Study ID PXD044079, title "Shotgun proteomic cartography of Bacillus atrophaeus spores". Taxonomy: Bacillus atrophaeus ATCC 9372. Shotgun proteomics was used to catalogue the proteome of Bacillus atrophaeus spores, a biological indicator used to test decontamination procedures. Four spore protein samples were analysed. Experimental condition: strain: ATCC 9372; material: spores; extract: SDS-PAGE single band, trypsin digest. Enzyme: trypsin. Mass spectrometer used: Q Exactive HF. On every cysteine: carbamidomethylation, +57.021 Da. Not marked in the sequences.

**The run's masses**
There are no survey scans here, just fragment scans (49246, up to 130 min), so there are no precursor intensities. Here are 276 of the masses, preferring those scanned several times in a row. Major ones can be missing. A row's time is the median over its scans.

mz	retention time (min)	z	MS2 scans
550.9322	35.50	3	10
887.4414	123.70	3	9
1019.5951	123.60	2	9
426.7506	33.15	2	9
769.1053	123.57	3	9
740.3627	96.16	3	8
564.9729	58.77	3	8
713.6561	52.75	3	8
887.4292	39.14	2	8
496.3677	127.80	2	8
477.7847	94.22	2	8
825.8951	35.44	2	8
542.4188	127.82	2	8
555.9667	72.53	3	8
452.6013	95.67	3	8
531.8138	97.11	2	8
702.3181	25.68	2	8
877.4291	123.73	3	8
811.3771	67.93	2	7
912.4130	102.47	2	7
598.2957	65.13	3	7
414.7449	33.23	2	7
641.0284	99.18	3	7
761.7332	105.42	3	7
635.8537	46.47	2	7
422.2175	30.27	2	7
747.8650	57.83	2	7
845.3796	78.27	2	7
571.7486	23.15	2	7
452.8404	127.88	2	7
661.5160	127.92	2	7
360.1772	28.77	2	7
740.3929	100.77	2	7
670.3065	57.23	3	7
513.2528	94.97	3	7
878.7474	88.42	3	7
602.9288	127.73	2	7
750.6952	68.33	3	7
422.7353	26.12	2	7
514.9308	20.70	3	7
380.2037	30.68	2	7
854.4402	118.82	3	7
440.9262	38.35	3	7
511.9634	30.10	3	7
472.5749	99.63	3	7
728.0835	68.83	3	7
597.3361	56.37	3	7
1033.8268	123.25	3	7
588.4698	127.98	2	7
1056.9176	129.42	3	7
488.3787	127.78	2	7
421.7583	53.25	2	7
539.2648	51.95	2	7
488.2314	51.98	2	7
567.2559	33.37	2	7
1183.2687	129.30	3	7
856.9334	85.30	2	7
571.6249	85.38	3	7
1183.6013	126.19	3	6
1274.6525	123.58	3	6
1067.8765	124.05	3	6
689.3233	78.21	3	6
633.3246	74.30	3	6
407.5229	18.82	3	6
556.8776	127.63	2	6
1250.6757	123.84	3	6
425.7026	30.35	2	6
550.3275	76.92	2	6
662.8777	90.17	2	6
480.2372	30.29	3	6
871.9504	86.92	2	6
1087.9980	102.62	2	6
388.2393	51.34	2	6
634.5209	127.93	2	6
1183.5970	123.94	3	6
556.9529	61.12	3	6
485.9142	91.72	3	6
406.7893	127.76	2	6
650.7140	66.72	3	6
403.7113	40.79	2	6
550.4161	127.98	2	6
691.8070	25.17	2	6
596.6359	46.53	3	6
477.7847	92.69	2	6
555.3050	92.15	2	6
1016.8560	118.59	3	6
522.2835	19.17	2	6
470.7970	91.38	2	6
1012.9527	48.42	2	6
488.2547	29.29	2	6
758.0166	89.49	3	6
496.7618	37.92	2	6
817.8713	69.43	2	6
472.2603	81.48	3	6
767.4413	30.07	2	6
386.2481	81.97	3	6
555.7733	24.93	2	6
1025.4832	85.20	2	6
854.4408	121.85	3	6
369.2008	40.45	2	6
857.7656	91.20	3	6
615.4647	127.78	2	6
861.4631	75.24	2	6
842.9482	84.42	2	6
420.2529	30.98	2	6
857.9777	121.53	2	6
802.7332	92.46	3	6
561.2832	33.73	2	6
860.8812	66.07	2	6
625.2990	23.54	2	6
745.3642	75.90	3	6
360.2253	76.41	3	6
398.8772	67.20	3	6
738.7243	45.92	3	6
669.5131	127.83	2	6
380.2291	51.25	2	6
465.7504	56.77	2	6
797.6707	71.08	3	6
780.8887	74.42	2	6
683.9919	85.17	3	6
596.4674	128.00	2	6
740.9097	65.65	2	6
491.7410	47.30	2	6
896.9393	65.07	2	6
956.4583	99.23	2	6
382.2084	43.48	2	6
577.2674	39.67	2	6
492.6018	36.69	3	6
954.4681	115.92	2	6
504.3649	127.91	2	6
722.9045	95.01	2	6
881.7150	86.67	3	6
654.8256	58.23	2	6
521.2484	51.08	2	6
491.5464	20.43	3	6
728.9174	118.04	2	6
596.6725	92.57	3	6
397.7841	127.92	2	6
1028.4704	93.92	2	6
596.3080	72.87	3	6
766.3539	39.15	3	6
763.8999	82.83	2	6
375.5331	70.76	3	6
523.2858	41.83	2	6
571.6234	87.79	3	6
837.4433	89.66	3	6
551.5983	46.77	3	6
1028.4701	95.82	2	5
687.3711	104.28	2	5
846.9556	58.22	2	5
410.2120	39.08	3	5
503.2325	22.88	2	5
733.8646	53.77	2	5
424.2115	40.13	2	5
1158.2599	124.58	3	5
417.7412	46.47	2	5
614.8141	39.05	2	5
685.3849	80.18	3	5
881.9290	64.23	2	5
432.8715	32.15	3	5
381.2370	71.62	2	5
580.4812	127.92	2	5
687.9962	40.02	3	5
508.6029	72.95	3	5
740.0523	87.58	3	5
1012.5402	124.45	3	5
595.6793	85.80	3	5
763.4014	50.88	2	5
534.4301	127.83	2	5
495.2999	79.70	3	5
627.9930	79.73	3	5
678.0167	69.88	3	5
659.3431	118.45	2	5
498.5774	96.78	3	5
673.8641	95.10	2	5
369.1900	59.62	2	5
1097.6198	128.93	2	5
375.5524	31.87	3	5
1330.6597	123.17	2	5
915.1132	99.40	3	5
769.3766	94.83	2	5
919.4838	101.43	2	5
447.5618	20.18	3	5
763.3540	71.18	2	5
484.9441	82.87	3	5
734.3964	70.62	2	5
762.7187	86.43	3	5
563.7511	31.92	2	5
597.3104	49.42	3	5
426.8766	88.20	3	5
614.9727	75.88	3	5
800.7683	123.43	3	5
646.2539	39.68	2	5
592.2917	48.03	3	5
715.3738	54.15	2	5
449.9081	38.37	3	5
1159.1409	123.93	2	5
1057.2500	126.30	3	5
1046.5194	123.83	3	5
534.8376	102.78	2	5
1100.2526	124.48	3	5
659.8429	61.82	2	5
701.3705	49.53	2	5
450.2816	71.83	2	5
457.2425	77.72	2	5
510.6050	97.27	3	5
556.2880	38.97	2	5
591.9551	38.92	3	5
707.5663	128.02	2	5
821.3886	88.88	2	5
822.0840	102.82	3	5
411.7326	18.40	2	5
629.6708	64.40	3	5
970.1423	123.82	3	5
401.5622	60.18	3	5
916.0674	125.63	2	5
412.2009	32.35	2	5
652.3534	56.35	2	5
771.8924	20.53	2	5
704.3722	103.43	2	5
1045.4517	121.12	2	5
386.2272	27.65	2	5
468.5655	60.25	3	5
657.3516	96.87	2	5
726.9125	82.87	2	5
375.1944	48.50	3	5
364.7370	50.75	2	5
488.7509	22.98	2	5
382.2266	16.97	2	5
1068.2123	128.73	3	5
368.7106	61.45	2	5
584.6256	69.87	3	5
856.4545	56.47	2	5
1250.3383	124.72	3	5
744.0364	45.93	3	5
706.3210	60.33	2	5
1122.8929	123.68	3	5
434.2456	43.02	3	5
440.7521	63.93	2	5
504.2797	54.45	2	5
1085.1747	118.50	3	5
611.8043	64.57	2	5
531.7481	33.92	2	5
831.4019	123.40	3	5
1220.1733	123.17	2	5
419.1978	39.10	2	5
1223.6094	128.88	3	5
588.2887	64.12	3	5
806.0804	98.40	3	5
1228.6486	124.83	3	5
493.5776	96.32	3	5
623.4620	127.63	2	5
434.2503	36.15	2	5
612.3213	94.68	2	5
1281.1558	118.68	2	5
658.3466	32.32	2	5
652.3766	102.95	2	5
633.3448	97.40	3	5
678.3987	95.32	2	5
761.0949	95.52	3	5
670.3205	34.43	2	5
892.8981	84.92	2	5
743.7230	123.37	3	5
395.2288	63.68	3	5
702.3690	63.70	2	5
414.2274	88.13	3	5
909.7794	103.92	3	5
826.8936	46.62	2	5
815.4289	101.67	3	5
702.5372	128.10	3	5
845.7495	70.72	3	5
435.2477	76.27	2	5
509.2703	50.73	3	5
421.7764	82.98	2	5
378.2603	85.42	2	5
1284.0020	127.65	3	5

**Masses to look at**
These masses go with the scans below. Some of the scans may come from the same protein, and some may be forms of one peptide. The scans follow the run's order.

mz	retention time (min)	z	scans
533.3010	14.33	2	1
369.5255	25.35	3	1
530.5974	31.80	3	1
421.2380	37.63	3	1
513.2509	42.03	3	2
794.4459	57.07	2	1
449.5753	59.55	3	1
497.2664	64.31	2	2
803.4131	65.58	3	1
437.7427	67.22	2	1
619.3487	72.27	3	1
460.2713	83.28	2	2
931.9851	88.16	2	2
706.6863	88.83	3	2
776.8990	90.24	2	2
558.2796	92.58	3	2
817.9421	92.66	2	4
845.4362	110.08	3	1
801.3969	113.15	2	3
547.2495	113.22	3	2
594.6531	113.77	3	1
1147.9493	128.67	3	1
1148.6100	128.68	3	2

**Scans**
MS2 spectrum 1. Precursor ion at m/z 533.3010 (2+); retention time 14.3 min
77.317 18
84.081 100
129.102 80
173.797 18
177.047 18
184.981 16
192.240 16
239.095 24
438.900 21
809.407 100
Peak annotations: {"809.407": "y7", "129.102": "y1-H2O", "84.081": "imm(K-NH3)"}
Match: KKPSDSLYK (confidence 60%); or other (confidence 40%)
From: N-acetylmuramoyl-L-alanine amidase (BATR1942_06515, A0ABM5LWM4), if the peptide is right

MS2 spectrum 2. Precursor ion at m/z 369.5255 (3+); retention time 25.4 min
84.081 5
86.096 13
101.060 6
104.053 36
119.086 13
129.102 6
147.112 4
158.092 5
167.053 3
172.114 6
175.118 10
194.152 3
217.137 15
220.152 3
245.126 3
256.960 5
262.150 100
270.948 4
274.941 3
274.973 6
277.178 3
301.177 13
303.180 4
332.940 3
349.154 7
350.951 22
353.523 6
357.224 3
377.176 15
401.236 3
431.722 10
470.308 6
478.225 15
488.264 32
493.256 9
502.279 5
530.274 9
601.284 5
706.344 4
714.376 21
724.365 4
Peak annotations: {"175.118": "y1 +R", "262.150": "y2 +S", "377.176": "y3 +D", "478.225": "y4 +T", "431.722": "y7++ +REV", "488.264": "y8++ +I", "401.236": "b3 +MIR", "530.274": "b4 +E", "158.092": "y1-NH3", "245.126": "y2-NH3", "217.137": "a2", "502.279": "a4", "86.096": "imm(L/I)", "104.053": "imm(M)"}
Match: MIREVTDSR (confidence 99%)
From: Spore coat protein F (BATR1942_18365, A0ABN3ZF13)

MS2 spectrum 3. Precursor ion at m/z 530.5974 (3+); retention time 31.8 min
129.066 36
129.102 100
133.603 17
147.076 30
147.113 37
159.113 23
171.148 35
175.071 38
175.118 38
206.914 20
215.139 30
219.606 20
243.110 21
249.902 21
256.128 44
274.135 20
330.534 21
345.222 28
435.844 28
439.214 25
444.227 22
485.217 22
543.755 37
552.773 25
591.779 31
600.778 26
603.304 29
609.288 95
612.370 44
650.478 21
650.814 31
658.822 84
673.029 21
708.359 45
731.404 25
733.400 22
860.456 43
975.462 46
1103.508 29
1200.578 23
Peak annotations: {"175.118": "y1 +R", "345.222": "y3 +GI", "603.304": "y5 +EE", "731.404": "y6 +K", "860.456": "y7 +E", "975.462": "y8 +D", "609.288": "y10++ +NQ", "658.822": "y11++ +V", "708.359": "y12++ +V", "175.071": "b2 +SS", "274.135": "b3 +V", "543.755": "y9-NH3++", "600.778": "y10-NH3++", "256.128": "b3-H2O", "147.076": "a2", "243.110": "int NQ"}
Match: SSVVNQDEKEEGIR (confidence 99%)
From: 3-dehydroquinate synthase (aroB, A0ABN3ZE44)

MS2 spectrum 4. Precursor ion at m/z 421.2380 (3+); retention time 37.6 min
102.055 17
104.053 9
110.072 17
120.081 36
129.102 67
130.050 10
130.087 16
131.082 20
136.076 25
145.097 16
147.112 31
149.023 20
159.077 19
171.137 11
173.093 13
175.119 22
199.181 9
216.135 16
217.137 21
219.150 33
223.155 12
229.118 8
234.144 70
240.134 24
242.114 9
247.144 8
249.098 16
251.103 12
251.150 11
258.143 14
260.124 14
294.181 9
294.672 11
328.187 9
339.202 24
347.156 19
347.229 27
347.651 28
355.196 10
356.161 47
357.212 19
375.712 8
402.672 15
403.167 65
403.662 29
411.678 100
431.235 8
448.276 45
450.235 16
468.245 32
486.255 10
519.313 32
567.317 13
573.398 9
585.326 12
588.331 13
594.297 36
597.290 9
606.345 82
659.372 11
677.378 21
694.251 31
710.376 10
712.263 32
Peak annotations: {"147.112": "y1 +K", "234.144": "y2 +S", "347.229": "y3 +L", "448.276": "y4 +T", "519.313": "y5 +A", "606.345": "y6 +S", "677.378": "y7 +A", "258.143": "b2 +EK", "357.212": "b3 +V", "486.255": "b4 +E", "585.326": "b5 +V", "129.102": "y1-H2O", "130.087": "y1-NH3", "216.135": "y2-H2O", "588.331": "y6-H2O", "294.672": "y6-H2O++", "659.372": "y7-H2O", "240.134": "b2-H2O", "468.245": "b4-H2O", "567.317": "b5-H2O", "102.055": "a1", "242.114": "int SAT-H2O", "260.124": "int SAT", "328.187": "int VEV"}
Match: EKVEVASATLSK (confidence 99%)
From: Phage protein (BATR1942_03660, A0ABN3ZBW3)

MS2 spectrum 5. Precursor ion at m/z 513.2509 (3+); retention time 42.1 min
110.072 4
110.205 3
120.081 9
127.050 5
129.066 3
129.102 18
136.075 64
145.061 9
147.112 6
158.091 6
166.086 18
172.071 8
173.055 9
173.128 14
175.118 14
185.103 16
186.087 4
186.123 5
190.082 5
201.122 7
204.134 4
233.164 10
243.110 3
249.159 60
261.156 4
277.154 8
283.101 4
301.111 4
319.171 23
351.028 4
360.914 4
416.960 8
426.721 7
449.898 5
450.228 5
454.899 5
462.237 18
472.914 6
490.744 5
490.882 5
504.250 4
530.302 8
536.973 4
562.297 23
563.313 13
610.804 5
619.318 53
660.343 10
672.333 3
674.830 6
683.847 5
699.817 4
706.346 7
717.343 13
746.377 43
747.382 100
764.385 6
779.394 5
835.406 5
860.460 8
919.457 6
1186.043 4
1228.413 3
Peak annotations: {"175.118": "y1 +R", "319.171": "y3 +GS", "426.721": "y7++", "462.237": "y8++ +A", "562.297": "y10++ +VT", "619.318": "y11++ +N", "173.055": "b2 +DG", "301.111": "b3 +Q", "158.091": "y1-NH3", "672.333": "y6-NH3", "835.406": "y7-NH3", "504.250": "y9-NH3++", "610.804": "y11-NH3++", "674.830": "y12-NH3++", "283.101": "b3-H2O", "145.061": "a2", "136.075": "imm(Y)"}
Match: DGQNVTAYRVDGSR (confidence 99%)
From: Phage protein (BATR1942_03660, A0ABN3ZBW3)

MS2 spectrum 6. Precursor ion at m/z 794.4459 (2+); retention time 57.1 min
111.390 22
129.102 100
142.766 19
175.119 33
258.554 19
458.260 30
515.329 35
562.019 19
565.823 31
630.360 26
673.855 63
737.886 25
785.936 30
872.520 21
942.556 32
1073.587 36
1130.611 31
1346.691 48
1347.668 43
Peak annotations: {"175.119": "y1 +R", "515.329": "y4 +QLV", "630.360": "y5 +D", "942.556": "y8 +ALK", "565.823": "y10++ +GM", "1346.691": "y12 +TD", "673.855": "y12++", "458.260": "b4", "1073.587": "b10", "785.936": "prec-NH3++"}
Match: LKTDGMALKDQLVR (confidence 90%)
From: YtxH domain-containing protein (BATR1942_02625, A0ABM5LUE9)

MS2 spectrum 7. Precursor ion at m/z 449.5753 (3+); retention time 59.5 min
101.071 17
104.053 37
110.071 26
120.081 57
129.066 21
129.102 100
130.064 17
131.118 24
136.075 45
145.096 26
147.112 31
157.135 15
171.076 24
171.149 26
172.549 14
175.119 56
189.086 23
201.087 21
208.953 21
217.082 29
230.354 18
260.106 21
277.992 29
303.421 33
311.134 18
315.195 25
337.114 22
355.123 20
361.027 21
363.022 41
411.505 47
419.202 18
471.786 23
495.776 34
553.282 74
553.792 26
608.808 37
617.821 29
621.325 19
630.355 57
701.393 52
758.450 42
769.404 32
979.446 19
Compared with scan 6, the neutral mass is about 241.17 Da lighter. The peaks in common include that scan's y1 and y5. Moved by the same mass: that scan's b4 to 217.082 (b2 here).
Peak annotations: {"175.119": "y1 +R", "630.355": "y5", "758.450": "y6 +K", "471.786": "y8++ +AL", "217.082": "b2 +TD", "189.086": "a2", "101.071": "imm(Q)", "104.053": "imm(M)"}
Match: TDGMALKDQLVR (confidence 90%)
From: YtxH domain-containing protein (BATR1942_02625, A0ABM5LUE9)

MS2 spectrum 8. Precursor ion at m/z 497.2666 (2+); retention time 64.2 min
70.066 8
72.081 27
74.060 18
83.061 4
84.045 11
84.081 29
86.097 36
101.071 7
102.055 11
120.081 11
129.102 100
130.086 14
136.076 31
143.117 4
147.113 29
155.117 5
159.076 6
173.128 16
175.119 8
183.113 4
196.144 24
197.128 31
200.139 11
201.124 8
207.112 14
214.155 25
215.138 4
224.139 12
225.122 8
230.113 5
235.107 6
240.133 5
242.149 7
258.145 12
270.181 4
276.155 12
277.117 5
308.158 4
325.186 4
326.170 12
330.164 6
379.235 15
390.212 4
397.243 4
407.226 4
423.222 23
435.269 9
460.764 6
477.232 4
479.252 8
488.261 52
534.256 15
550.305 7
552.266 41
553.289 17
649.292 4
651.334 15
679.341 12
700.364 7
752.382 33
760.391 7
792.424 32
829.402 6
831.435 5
Peak annotations: {"147.113": "y1 +K", "276.155": "y2 +E", "423.222": "y3 +F", "552.266": "y4 +E", "651.334": "y5 +V", "326.170": "y5++", "752.382": "y6 +T", "242.149": "b2 +QL", "129.102": "y1-H2O", "130.086": "y1-NH3", "258.145": "y2-H2O", "534.256": "y4-H2O", "224.139": "b2-H2O", "225.122": "b2-NH3", "325.186": "b3-H2O", "700.364": "b6-H2O", "829.402": "b7-H2O", "101.071": "a1", "214.155": "a2", "488.261": "prec-H2O++", "173.128": "int TV-CO", "183.113": "int TV-H2O", "197.128": "int LT-H2O", "201.124": "int TV", "215.138": "int LT", "277.117": "int EF", "330.164": "int TVE", "477.232": "int TVEF", "72.081": "imm(V)", "74.060": "imm(T)", "84.045": "imm(E-H2O)", "84.081": "imm(K-NH3)", "86.097": "imm(L/I)", "102.055": "imm(E)", "120.081": "imm(F)"}
Match: QLTVEFEK (confidence 99%)
From: Phage protein (BATR1942_03660, A0ABN3ZBW3)

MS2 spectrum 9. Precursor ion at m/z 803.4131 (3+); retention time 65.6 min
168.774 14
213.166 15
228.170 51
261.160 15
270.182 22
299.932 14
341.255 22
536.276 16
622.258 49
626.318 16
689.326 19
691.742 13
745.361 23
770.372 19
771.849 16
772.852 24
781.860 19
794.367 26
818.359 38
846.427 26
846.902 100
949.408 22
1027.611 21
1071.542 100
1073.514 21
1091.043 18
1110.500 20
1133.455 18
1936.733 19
Peak annotations: {"846.427": "y8", "1071.542": "y11 +PGA", "536.276": "y11++", "846.902": "y18++", "228.170": "b2 +VK", "341.255": "b3 +I", "261.160": "int IF"}
Match: VKIFIDPGHGGTDPGATGNGLQEK (confidence 60%); or other (confidence 40%)
From: N-acetylmuramoyl-L-alanine amidase (BATR1942_06515, A0ABM5LWM4), if the peptide is right

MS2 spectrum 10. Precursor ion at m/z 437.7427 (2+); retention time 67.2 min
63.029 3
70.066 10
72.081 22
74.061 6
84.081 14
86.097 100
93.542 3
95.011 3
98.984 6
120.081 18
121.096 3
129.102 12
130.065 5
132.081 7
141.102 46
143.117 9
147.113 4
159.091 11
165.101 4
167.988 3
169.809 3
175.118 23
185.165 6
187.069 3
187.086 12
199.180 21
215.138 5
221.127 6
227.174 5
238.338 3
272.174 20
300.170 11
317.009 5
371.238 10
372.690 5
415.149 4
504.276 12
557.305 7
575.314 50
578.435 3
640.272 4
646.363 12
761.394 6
Peak annotations: {"175.118": "y1 +R", "504.276": "y4 +TID", "575.314": "y5 +A", "761.394": "y6 +W", "300.170": "b2 +LW", "557.305": "y5-H2O", "372.690": "y6-NH3++", "272.174": "a2", "215.138": "int TI", "74.061": "imm(T)", "86.097": "imm(L/I)", "159.091": "imm(W)"}
Match: LWATIDR (confidence 98%)
From: Phytanoyl-CoA dioxygenase (BATR1942_20830, A0ABM5M4N1)

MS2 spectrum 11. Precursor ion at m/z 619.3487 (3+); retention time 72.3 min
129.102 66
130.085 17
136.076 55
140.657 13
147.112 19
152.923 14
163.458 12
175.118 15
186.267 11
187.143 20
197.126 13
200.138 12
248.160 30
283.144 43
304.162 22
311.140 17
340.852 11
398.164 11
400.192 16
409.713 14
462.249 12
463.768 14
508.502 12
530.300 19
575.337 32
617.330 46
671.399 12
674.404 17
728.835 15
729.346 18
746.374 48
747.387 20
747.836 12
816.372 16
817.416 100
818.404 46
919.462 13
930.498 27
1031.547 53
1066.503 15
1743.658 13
Peak annotations: {"175.118": "y1 +R", "530.300": "y4 +LNQ", "617.330": "y5 +S", "746.374": "y6 +E", "817.416": "y7 +A", "930.498": "y8 +I", "1031.547": "y9 +T", "463.768": "b8++", "400.192": "y3-NH3", "729.346": "y6-NH3"}
Match: NKKNNILTIAESLNQR (confidence 90%)
From: Phytanoyl-CoA dioxygenase (BATR1942_20830, A0ABM5M4N1)

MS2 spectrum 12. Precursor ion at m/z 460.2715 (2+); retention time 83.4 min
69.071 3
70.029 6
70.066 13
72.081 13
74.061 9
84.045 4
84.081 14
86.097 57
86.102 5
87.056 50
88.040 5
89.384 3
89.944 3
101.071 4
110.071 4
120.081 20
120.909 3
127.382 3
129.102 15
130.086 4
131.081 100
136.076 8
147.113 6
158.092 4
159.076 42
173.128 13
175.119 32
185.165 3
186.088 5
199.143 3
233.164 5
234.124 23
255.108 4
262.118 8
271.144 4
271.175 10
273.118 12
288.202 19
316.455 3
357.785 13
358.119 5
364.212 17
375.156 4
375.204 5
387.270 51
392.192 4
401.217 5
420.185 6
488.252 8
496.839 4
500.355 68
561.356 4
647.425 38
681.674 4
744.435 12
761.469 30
Peak annotations: {"175.119": "y1 +R", "288.202": "y2 +L", "387.270": "y3 +V", "500.355": "y4 +L", "647.425": "y5 +F", "761.469": "y6 +N", "159.076": "b2 +SA", "273.118": "b3 +N", "420.185": "b4 +F", "158.092": "y1-NH3", "271.175": "y2-NH3", "744.435": "y6-NH3", "255.108": "b3-H2O", "131.081": "a2", "392.192": "a4", "186.088": "int AN", "234.124": "int NF-CO", "262.118": "int NF", "375.204": "int NFL", "72.081": "imm(V)", "86.097": "imm(L/I)", "87.056": "imm(N)", "120.081": "imm(F)"}
Match: SANFLVLR (confidence 99%)
From: N-acetylmuramoyl-L-alanine amidase (BATR1942_06515, A0ABM5LWM4)

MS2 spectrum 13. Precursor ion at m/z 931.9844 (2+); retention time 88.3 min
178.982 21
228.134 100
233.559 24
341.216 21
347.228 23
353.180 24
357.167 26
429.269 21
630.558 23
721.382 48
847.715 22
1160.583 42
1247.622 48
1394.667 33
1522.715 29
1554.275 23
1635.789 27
Peak annotations: {"347.228": "y3 +VTK", "1160.583": "y11", "1247.622": "y12 +S", "1394.667": "y13 +F", "228.134": "b2 +VQ", "341.216": "b3 +I"}
Match: VQIGAFSSQNNADALVTK (confidence 90%)
From: N-acetylmuramoyl-L-alanine amidase (BATR1942_06515, A0ABM5LWM4)

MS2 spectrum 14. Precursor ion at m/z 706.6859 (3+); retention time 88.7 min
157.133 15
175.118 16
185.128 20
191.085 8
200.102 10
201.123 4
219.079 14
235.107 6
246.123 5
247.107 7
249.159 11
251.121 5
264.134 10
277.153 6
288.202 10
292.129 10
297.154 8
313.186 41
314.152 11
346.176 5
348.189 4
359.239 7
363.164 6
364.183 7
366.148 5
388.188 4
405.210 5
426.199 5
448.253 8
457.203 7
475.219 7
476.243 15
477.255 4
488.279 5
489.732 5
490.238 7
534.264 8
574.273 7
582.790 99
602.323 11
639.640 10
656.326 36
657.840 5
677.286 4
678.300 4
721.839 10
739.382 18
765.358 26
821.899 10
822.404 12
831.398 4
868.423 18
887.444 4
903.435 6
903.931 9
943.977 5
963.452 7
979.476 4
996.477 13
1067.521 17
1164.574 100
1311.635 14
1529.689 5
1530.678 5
Peak annotations: {"175.118": "y1 +R", "288.202": "y2 +L", "359.239": "y3 +A", "488.279": "y4 +E", "602.323": "y5 +N", "739.382": "y6 +H", "868.423": "y7 +E", "996.477": "y8 +Q", "1067.521": "y9 +A", "534.264": "y9++", "1164.574": "y10 +P", "582.790": "y10++", "1311.635": "y11 +F", "656.326": "y11++", "721.839": "y12++ +M", "765.358": "y13++ +S", "821.899": "y14++ +I", "903.435": "y15++ +Y", "185.128": "b2 +LA", "313.186": "b3 +Q", "476.243": "b4 +Y", "426.199": "y7-NH3++", "574.273": "y10-NH3++", "963.452": "b17-H2O++", "157.133": "a2", "448.253": "a4", "191.085": "int SM-CO", "200.102": "int AQ", "201.123": "int IS", "219.079": "int SM", "249.159": "int YI-CO", "264.134": "int QY-CO", "277.153": "int YI", "292.129": "int QY", "297.154": "int PAQ", "346.176": "int YIS-H2O", "363.164": "int AQY", "364.183": "int YIS", "366.148": "int SMF", "405.210": "int QYI", "822.404": "y14++ isotope", "903.931": "y15++ isotope"}
Match: LAQYISMFPAQEHNEALR (confidence 99%)
From: Phytanoyl-CoA dioxygenase (BATR1942_20830, A0ABM5M4N1)

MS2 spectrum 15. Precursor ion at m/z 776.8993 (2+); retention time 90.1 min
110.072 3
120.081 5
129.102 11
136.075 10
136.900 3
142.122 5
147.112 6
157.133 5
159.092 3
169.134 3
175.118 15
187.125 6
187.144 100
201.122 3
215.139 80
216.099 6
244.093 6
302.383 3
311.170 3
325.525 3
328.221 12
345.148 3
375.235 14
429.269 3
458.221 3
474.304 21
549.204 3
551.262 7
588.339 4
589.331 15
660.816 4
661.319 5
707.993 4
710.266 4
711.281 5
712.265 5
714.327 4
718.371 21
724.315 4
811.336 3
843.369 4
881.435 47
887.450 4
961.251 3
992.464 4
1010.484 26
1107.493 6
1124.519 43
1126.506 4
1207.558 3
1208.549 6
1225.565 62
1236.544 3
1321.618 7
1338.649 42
Peak annotations: {"175.118": "y1 +R", "375.235": "y3 +SL", "474.304": "y4 +V", "589.331": "y5 +D", "718.371": "y6 +E", "881.435": "y7 +Y", "1010.484": "y8 +E", "1124.519": "y9 +N", "1225.565": "y10 +T", "1338.649": "y11 +L", "215.139": "b2 +TI", "328.221": "b3 +L", "429.269": "b4 +T", "992.464": "y8-H2O", "1107.493": "y9-NH3", "1207.558": "y10-H2O", "1208.549": "y10-NH3", "1321.618": "y11-NH3", "661.319": "y11-NH3++", "187.144": "a2", "201.122": "int SL", "216.099": "int TN", "244.093": "int NE", "458.221": "int LTNE", "136.075": "imm(Y)"}
Match: TILTNEYEDVSLR (confidence 99%)
From: N-acetylmuramoyl-L-alanine amidase (BATR1942_06515, A0ABM5LWM4)

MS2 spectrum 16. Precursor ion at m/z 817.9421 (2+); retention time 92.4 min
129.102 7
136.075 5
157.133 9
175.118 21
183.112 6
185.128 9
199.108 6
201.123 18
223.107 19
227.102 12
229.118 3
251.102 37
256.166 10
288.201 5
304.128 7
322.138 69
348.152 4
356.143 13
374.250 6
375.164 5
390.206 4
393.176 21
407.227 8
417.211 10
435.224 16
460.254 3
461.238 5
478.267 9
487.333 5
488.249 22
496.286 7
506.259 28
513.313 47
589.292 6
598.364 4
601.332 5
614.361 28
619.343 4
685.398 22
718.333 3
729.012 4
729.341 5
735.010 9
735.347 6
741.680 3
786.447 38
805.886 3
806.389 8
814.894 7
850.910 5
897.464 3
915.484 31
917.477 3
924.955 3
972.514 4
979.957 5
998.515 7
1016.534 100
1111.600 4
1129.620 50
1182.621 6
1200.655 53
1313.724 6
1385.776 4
Peak annotations: {"175.118": "y1 +R", "288.201": "y2 +L", "513.313": "y4 +PQ", "614.361": "y5 +T", "685.398": "y6 +A", "786.447": "y7 +T", "915.484": "y8 +E", "1016.534": "y9 +T", "1129.620": "y10 +I", "1200.655": "y11 +A", "251.102": "b2 +SY", "322.138": "b3 +A", "435.224": "b4 +I", "506.259": "b5 +A", "619.343": "b6 +I", "496.286": "y4-NH3", "998.515": "y9-H2O", "1111.600": "y10-H2O", "304.128": "b3-H2O", "417.211": "b4-H2O", "488.249": "b5-H2O", "601.332": "b6-H2O", "223.107": "a2", "407.227": "a4", "478.267": "a5", "157.133": "int AI-CO", "185.128": "int AI", "199.108": "int TP", "256.166": "int AIA", "136.075": "imm(Y)"}
Match: SYAIAITETATPQLR (confidence 99%)
From: Spore coat protein F (BATR1942_18365, A0ABN3ZF13)

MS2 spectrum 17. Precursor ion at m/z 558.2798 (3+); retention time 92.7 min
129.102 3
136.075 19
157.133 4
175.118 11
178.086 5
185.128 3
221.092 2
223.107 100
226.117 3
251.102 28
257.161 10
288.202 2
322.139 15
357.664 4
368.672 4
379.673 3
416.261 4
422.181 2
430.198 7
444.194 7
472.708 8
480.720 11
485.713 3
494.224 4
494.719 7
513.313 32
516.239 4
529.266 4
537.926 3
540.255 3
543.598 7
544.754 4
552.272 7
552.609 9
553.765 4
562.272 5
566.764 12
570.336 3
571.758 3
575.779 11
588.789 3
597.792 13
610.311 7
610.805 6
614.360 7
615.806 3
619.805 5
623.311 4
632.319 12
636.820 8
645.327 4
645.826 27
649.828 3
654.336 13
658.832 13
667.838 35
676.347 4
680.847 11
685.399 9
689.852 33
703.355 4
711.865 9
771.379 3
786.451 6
Against scan 16, this peptide measures about 37.95 Da heavier. Recurring here: scan 16's b2, b3, y1, y2, y4, y5, y6 and y7.
Peak annotations: {"175.118": "y1 +R", "288.202": "y2 +L", "416.261": "y3 +Q", "513.313": "y4 +P", "257.161": "y4++", "614.360": "y5 +T", "685.399": "y6 +A", "786.451": "y7 +T", "619.805": "y11++", "676.347": "y12++ +I", "711.865": "y13++ +A", "529.266": "y14+++ +Y", "251.102": "b2 +SY", "322.139": "b3 +A", "575.779": "y10-NH3++", "610.805": "y11-H2O++", "667.838": "y12-NH3++", "703.355": "y13-NH3++", "223.107": "a2", "552.272": "prec-H2O+++", "157.133": "int AI-CO", "185.128": "int AI", "226.117": "int PQ", "136.075": "imm(Y)", "552.609": "prec-H2O+++ isotope"}
Match: SYAIAITETATPQLR and a calcium ion in place of two protons (+37.947 Da), position not fixed by the fragments (confidence 90%)
From: Spore coat protein F (BATR1942_18365, A0ABN3ZF13)

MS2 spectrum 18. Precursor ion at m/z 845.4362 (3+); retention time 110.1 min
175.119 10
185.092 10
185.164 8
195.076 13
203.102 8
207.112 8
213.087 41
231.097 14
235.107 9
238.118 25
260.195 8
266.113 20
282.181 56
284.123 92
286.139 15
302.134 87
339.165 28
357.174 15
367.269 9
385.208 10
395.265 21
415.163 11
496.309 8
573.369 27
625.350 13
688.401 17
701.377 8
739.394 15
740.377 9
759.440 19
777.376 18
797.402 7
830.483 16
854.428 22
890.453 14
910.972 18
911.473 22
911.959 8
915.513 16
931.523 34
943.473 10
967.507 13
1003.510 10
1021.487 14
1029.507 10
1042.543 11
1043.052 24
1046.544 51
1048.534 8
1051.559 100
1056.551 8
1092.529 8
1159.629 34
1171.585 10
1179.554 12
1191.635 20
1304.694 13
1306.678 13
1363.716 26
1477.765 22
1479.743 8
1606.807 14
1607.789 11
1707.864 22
Peak annotations: {"260.195": "y2 +LK", "573.369": "y5 +ANK", "688.401": "y6 +D", "759.440": "y7 +A", "830.483": "y8 +A", "931.523": "y9 +T", "1046.544": "y10 +D", "1159.629": "y11 +I", "1306.678": "y12 +F", "1363.716": "y13 +G", "1477.765": "y14 +N", "739.394": "y14++", "1606.807": "y15 +E", "1707.864": "y16 +T", "854.428": "y16++", "910.972": "y17++ +L", "967.507": "y18++ +L", "1051.559": "y20++ +PA", "231.097": "b2 +ET", "302.134": "b3 +A", "1171.585": "b11", "1029.507": "y10-NH3", "1042.543": "y20-H2O++", "1043.052": "y20-NH3++", "213.087": "b2-H2O", "284.123": "b3-H2O", "415.163": "b4-H2O", "203.102": "a2", "282.181": "int PAL", "395.265": "int PALL", "496.309": "int PALLT", "625.350": "int PALLTE", "911.473": "y17++ isotope"}
Match: ETAMPALLTENGFIDTAADANKLK (confidence 99%)
From: N-acetylmuramoyl-L-alanine amidase (BATR1942_06515, A0ABM5LWM4)

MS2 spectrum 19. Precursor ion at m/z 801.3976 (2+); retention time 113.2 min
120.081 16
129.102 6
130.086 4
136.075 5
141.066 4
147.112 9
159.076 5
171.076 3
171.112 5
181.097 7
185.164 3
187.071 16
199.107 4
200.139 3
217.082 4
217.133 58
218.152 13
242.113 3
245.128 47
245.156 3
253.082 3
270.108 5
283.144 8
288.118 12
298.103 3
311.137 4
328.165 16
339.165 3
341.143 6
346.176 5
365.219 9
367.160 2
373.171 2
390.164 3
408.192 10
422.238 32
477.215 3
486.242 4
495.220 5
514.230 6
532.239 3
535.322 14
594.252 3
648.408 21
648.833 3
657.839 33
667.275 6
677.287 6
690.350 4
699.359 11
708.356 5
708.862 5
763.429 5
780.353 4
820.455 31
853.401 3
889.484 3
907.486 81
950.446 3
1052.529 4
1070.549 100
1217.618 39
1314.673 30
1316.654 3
Peak annotations: {"147.112": "y1 +K", "218.152": "y2 +A", "365.219": "y3 +F", "422.238": "y4 +G", "535.322": "y5 +L", "648.408": "y6 +L", "763.429": "y7 +D", "820.455": "y8 +G", "907.486": "y9 +S", "1070.549": "y10 +Y", "1217.618": "y11 +F", "1314.673": "y12 +P", "657.839": "y12++", "708.356": "y13++ +T", "187.071": "b2 +AD", "288.118": "b3 +T", "532.239": "b5 +PF", "129.102": "y1-H2O", "130.086": "y1-NH3", "200.139": "y2-H2O", "889.484": "y9-H2O", "1052.529": "y10-H2O", "648.833": "y12-H2O++", "699.359": "y13-H2O++", "270.108": "b3-H2O", "367.160": "b4-H2O", "514.230": "b5-H2O", "677.287": "b6-H2O", "159.076": "a2", "171.112": "int LG", "181.097": "int TP-H2O", "199.107": "int TP", "217.082": "int DT", "217.133": "int PF-CO", "245.128": "int PF", "283.144": "int FY-CO", "311.137": "int FY", "328.165": "int TPF-H2O", "346.176": "int TPF", "373.171": "int SGDL", "408.192": "int PFY", "495.220": "int PFYS", "667.275": "int PFYSGD", "120.081": "imm(F)", "136.075": "imm(Y)", "708.862": "y13++ isotope"}
Match: ADTPFYSGDLLGFAK (confidence 99%)
From: Spore coat protein F (BATR1942_18365, A0ABN3ZF13)

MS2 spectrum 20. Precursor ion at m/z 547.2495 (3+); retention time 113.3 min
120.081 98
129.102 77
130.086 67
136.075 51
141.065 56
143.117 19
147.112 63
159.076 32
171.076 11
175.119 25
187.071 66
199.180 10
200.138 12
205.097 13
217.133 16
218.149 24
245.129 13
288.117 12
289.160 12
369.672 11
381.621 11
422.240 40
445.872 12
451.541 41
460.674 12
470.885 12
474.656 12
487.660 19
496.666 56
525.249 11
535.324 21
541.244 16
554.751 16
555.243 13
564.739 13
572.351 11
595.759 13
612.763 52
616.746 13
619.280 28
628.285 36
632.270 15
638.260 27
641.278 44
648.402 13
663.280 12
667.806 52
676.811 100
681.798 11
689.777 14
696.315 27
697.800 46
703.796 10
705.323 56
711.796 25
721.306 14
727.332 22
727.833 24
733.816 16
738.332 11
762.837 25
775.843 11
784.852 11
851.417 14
Compared with scan 19, the neutral mass is about 37.95 Da heavier. Shared peaks include scan 19's b2, b3, y1, y2, y4, y5 and y6. Moved by the same mass, divided by the ion's charge: scan 19's y12++ to 676.811, y13++ to 727.332.
Peak annotations: {"147.112": "y1 +K", "218.149": "y2 +A", "422.240": "y4 +GF", "535.324": "y5 +L", "648.402": "y6 +L", "554.751": "y10++", "628.285": "y11++ +F", "676.811": "y12++ +P", "451.541": "y12+++", "727.332": "y13++ +T", "784.852": "y14++ +D", "187.071": "b2 +AD", "288.117": "b3 +T", "129.102": "y1-H2O", "130.086": "y1-NH3", "200.138": "y2-H2O", "619.280": "y11-H2O++", "667.806": "y12-H2O++", "775.843": "y14-H2O++", "159.076": "a2", "541.244": "prec-H2O+++", "205.097": "int GF", "217.133": "int PF-CO", "245.129": "int PF", "120.081": "imm(F)", "136.075": "imm(Y)", "727.833": "y13++ isotope"}
Match: ADTPFYSGDLLGFAK with a calcium ion in place of two protons (+37.947 Da) (unlocalised) (confidence 90%)
From: Spore coat protein F (BATR1942_18365, A0ABN3ZF13)

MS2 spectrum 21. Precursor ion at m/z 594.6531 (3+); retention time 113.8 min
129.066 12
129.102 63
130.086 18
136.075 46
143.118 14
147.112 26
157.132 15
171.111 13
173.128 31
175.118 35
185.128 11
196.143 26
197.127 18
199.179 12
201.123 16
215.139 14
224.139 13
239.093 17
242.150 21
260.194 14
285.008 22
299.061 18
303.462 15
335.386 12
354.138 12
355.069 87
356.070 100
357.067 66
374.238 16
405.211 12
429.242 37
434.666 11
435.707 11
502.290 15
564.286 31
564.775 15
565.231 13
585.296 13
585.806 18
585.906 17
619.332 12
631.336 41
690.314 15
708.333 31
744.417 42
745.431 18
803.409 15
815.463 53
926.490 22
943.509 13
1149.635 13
Peak annotations: {"147.112": "y1 +K", "260.194": "y2 +L", "374.238": "y3 +N", "502.290": "y4 +Q", "631.336": "y5 +E", "744.417": "y6 +I", "815.463": "y7 +A", "943.509": "y8 +Q", "242.150": "b2 +QL", "405.211": "b3 +Y", "129.102": "y1-H2O", "130.086": "y1-NH3", "926.490": "y8-NH3", "224.139": "b2-H2O", "708.333": "b6-H2O", "136.075": "imm(Y)"}
Match: QLYSFSIQAIEQNLK (confidence 99%)
From: Spore coat protein F (BATR1942_18365, A0ABN3ZF13)

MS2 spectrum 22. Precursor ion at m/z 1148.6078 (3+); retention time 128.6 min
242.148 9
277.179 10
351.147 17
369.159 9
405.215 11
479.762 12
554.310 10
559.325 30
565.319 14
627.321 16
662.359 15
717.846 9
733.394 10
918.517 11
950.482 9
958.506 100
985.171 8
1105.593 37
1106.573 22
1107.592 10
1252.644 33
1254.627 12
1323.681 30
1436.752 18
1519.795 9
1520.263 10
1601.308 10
Peak annotations: {"662.359": "y5", "733.394": "y6 +A", "958.506": "y8 +PQ", "479.762": "y8++", "1252.644": "y10 +FF", "1323.681": "y11 +A", "1436.752": "y12 +L", "1519.795": "y26++", "1601.308": "y27++ +Y", "242.148": "b2 +QL", "405.215": "b3 +Y"}
Match: QLYSFSIQAIEQN[+0.9840]LKELLAFFPQAPIYNR isolated at M+1 (confidence 60%); or QLYSFSIQAIEQ[+0.9840]NLKELLAFFPQAPIYNR isolated at M+1 (confidence 15%); or QLYSFSIQ[+0.9840]AIEQNLKELLAFFPQAPIYNR isolated at M+1 (confidence 15%)
From: Spore coat protein F (BATR1942_18365, A0ABN3ZF13)

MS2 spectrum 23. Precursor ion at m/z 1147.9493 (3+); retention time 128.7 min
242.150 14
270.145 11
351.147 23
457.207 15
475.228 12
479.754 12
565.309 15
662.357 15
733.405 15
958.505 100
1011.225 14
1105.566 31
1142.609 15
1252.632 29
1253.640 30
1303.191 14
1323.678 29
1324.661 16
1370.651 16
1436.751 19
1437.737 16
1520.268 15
Peak annotations: {"565.309": "y4", "662.357": "y5 +P", "733.405": "y6 +A", "958.505": "y8 +PQ", "479.754": "y8++", "1105.566": "y9 +F", "1252.632": "y10 +F", "1323.678": "y11 +A", "1436.751": "y12 +L", "242.150": "b2 +QL", "475.228": "b4-NH3", "1253.640": "y10 isotope"}
Match: QLYSFSIQAIEQNLKELLAFFPQAPIYNR (confidence 90%)
From: Spore coat protein F (BATR1942_18365, A0ABN3ZF13)

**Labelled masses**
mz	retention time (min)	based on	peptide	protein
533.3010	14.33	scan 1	KKPSDSLYK (uncertain)	N-acetylmuramoyl-L-alanine amidase (A0ABM5LWM4), if the peptide is right
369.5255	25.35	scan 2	MIREVTDSR	Spore coat protein F (A0ABN3ZF13)
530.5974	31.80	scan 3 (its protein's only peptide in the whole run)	SSVVNQDEKEEGIR	aroB (rests on one peptide)
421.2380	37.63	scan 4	EKVEVASATLSK	Phage protein (A0ABN3ZBW3)
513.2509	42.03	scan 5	DGQNVTAYRVDGSR	Phage protein (A0ABN3ZBW3)
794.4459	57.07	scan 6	LKTDGMALKDQLVR	YtxH domain-containing protein (A0ABM5LUE9)
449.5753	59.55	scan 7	TDGMALKDQLVR	YtxH domain-containing protein (A0ABM5LUE9)
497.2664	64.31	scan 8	QLTVEFEK	Phage protein (A0ABN3ZBW3)
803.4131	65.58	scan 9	VKIFIDPGHGGTDPGATGNGLQEK (uncertain)	N-acetylmuramoyl-L-alanine amidase (A0ABM5LWM4), if the peptide is right
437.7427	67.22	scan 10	LWATIDR	Phytanoyl-CoA dioxygenase (A0ABM5M4N1)
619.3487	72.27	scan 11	NKKNNILTIAESLNQR	Phytanoyl-CoA dioxygenase (A0ABM5M4N1)
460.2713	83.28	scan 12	SANFLVLR	N-acetylmuramoyl-L-alanine amidase (A0ABM5LWM4)
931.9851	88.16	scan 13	VQIGAFSSQNNADALVTK	N-acetylmuramoyl-L-alanine amidase (A0ABM5LWM4)
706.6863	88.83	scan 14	LAQYISMFPAQEHNEALR	Phytanoyl-CoA dioxygenase (A0ABM5M4N1)
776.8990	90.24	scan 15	TILTNEYEDVSLR	N-acetylmuramoyl-L-alanine amidase (A0ABM5LWM4)
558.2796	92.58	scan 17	SYAIAITETATPQLR + a calcium ion in place of two protons (+37.947 Da) (site open)	Spore coat protein F (A0ABN3ZF13)
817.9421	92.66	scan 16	SYAIAITETATPQLR	Spore coat protein F (A0ABN3ZF13)
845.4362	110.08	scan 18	ETAMPALLTENGFIDTAADANKLK	N-acetylmuramoyl-L-alanine amidase (A0ABM5LWM4)
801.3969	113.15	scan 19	ADTPFYSGDLLGFAK	Spore coat protein F (A0ABN3ZF13)
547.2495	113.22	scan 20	ADTPFYSGDLLGFAK, carrying a calcium ion in place of two protons (+37.947 Da) at an undetermined site	Spore coat protein F (A0ABN3ZF13)
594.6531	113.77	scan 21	QLYSFSIQAIEQNLK	Spore coat protein F (A0ABN3ZF13)
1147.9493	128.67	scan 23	QLYSFSIQAIEQNLKELLAFFPQAPIYNR	Spore coat protein F (A0ABN3ZF13)
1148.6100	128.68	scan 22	QLYSFSIQAIEQN[+0.9840]LKELLAFFPQAPIYNR isolated at M+1 (uncertain)	Spore coat protein F (A0ABN3ZF13)

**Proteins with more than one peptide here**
- Scans 2, 16, 17, 19, 20, 21, 22 and 23: 5 peptides of Spore coat protein F (BATR1942_18365, A0ABN3ZF13). These scans cover residues 32-40, 43-71, 79-93 and 98-112 of its 162 residues.
- Scans 4, 5 and 8: 3 peptides of Phage protein (BATR1942_03660, A0ABN3ZBW3). These scans cover residues 4-29 and 72-79 of its 90 residues.
- Scans 6 and 7: 2 peptides of YtxH domain-containing protein (BATR1942_02625, A0ABM5LUE9). These scans cover residues 51-64 of its 118 residues.
- Scans 10, 11 and 14: 3 peptides of Phytanoyl-CoA dioxygenase (BATR1942_20830, A0ABM5M4N1). These scans cover residues 2-17, 121-127 and 239-256 of its 304 residues.
- Scans 12, 13, 15 and 18: 4 peptides of N-acetylmuramoyl-L-alanine amidase (BATR1942_06515, A0ABM5LWM4). These scans cover residues 37-49, 124-155 and 224-241 of its 254 residues. Scans 1 and 9 may belong here too.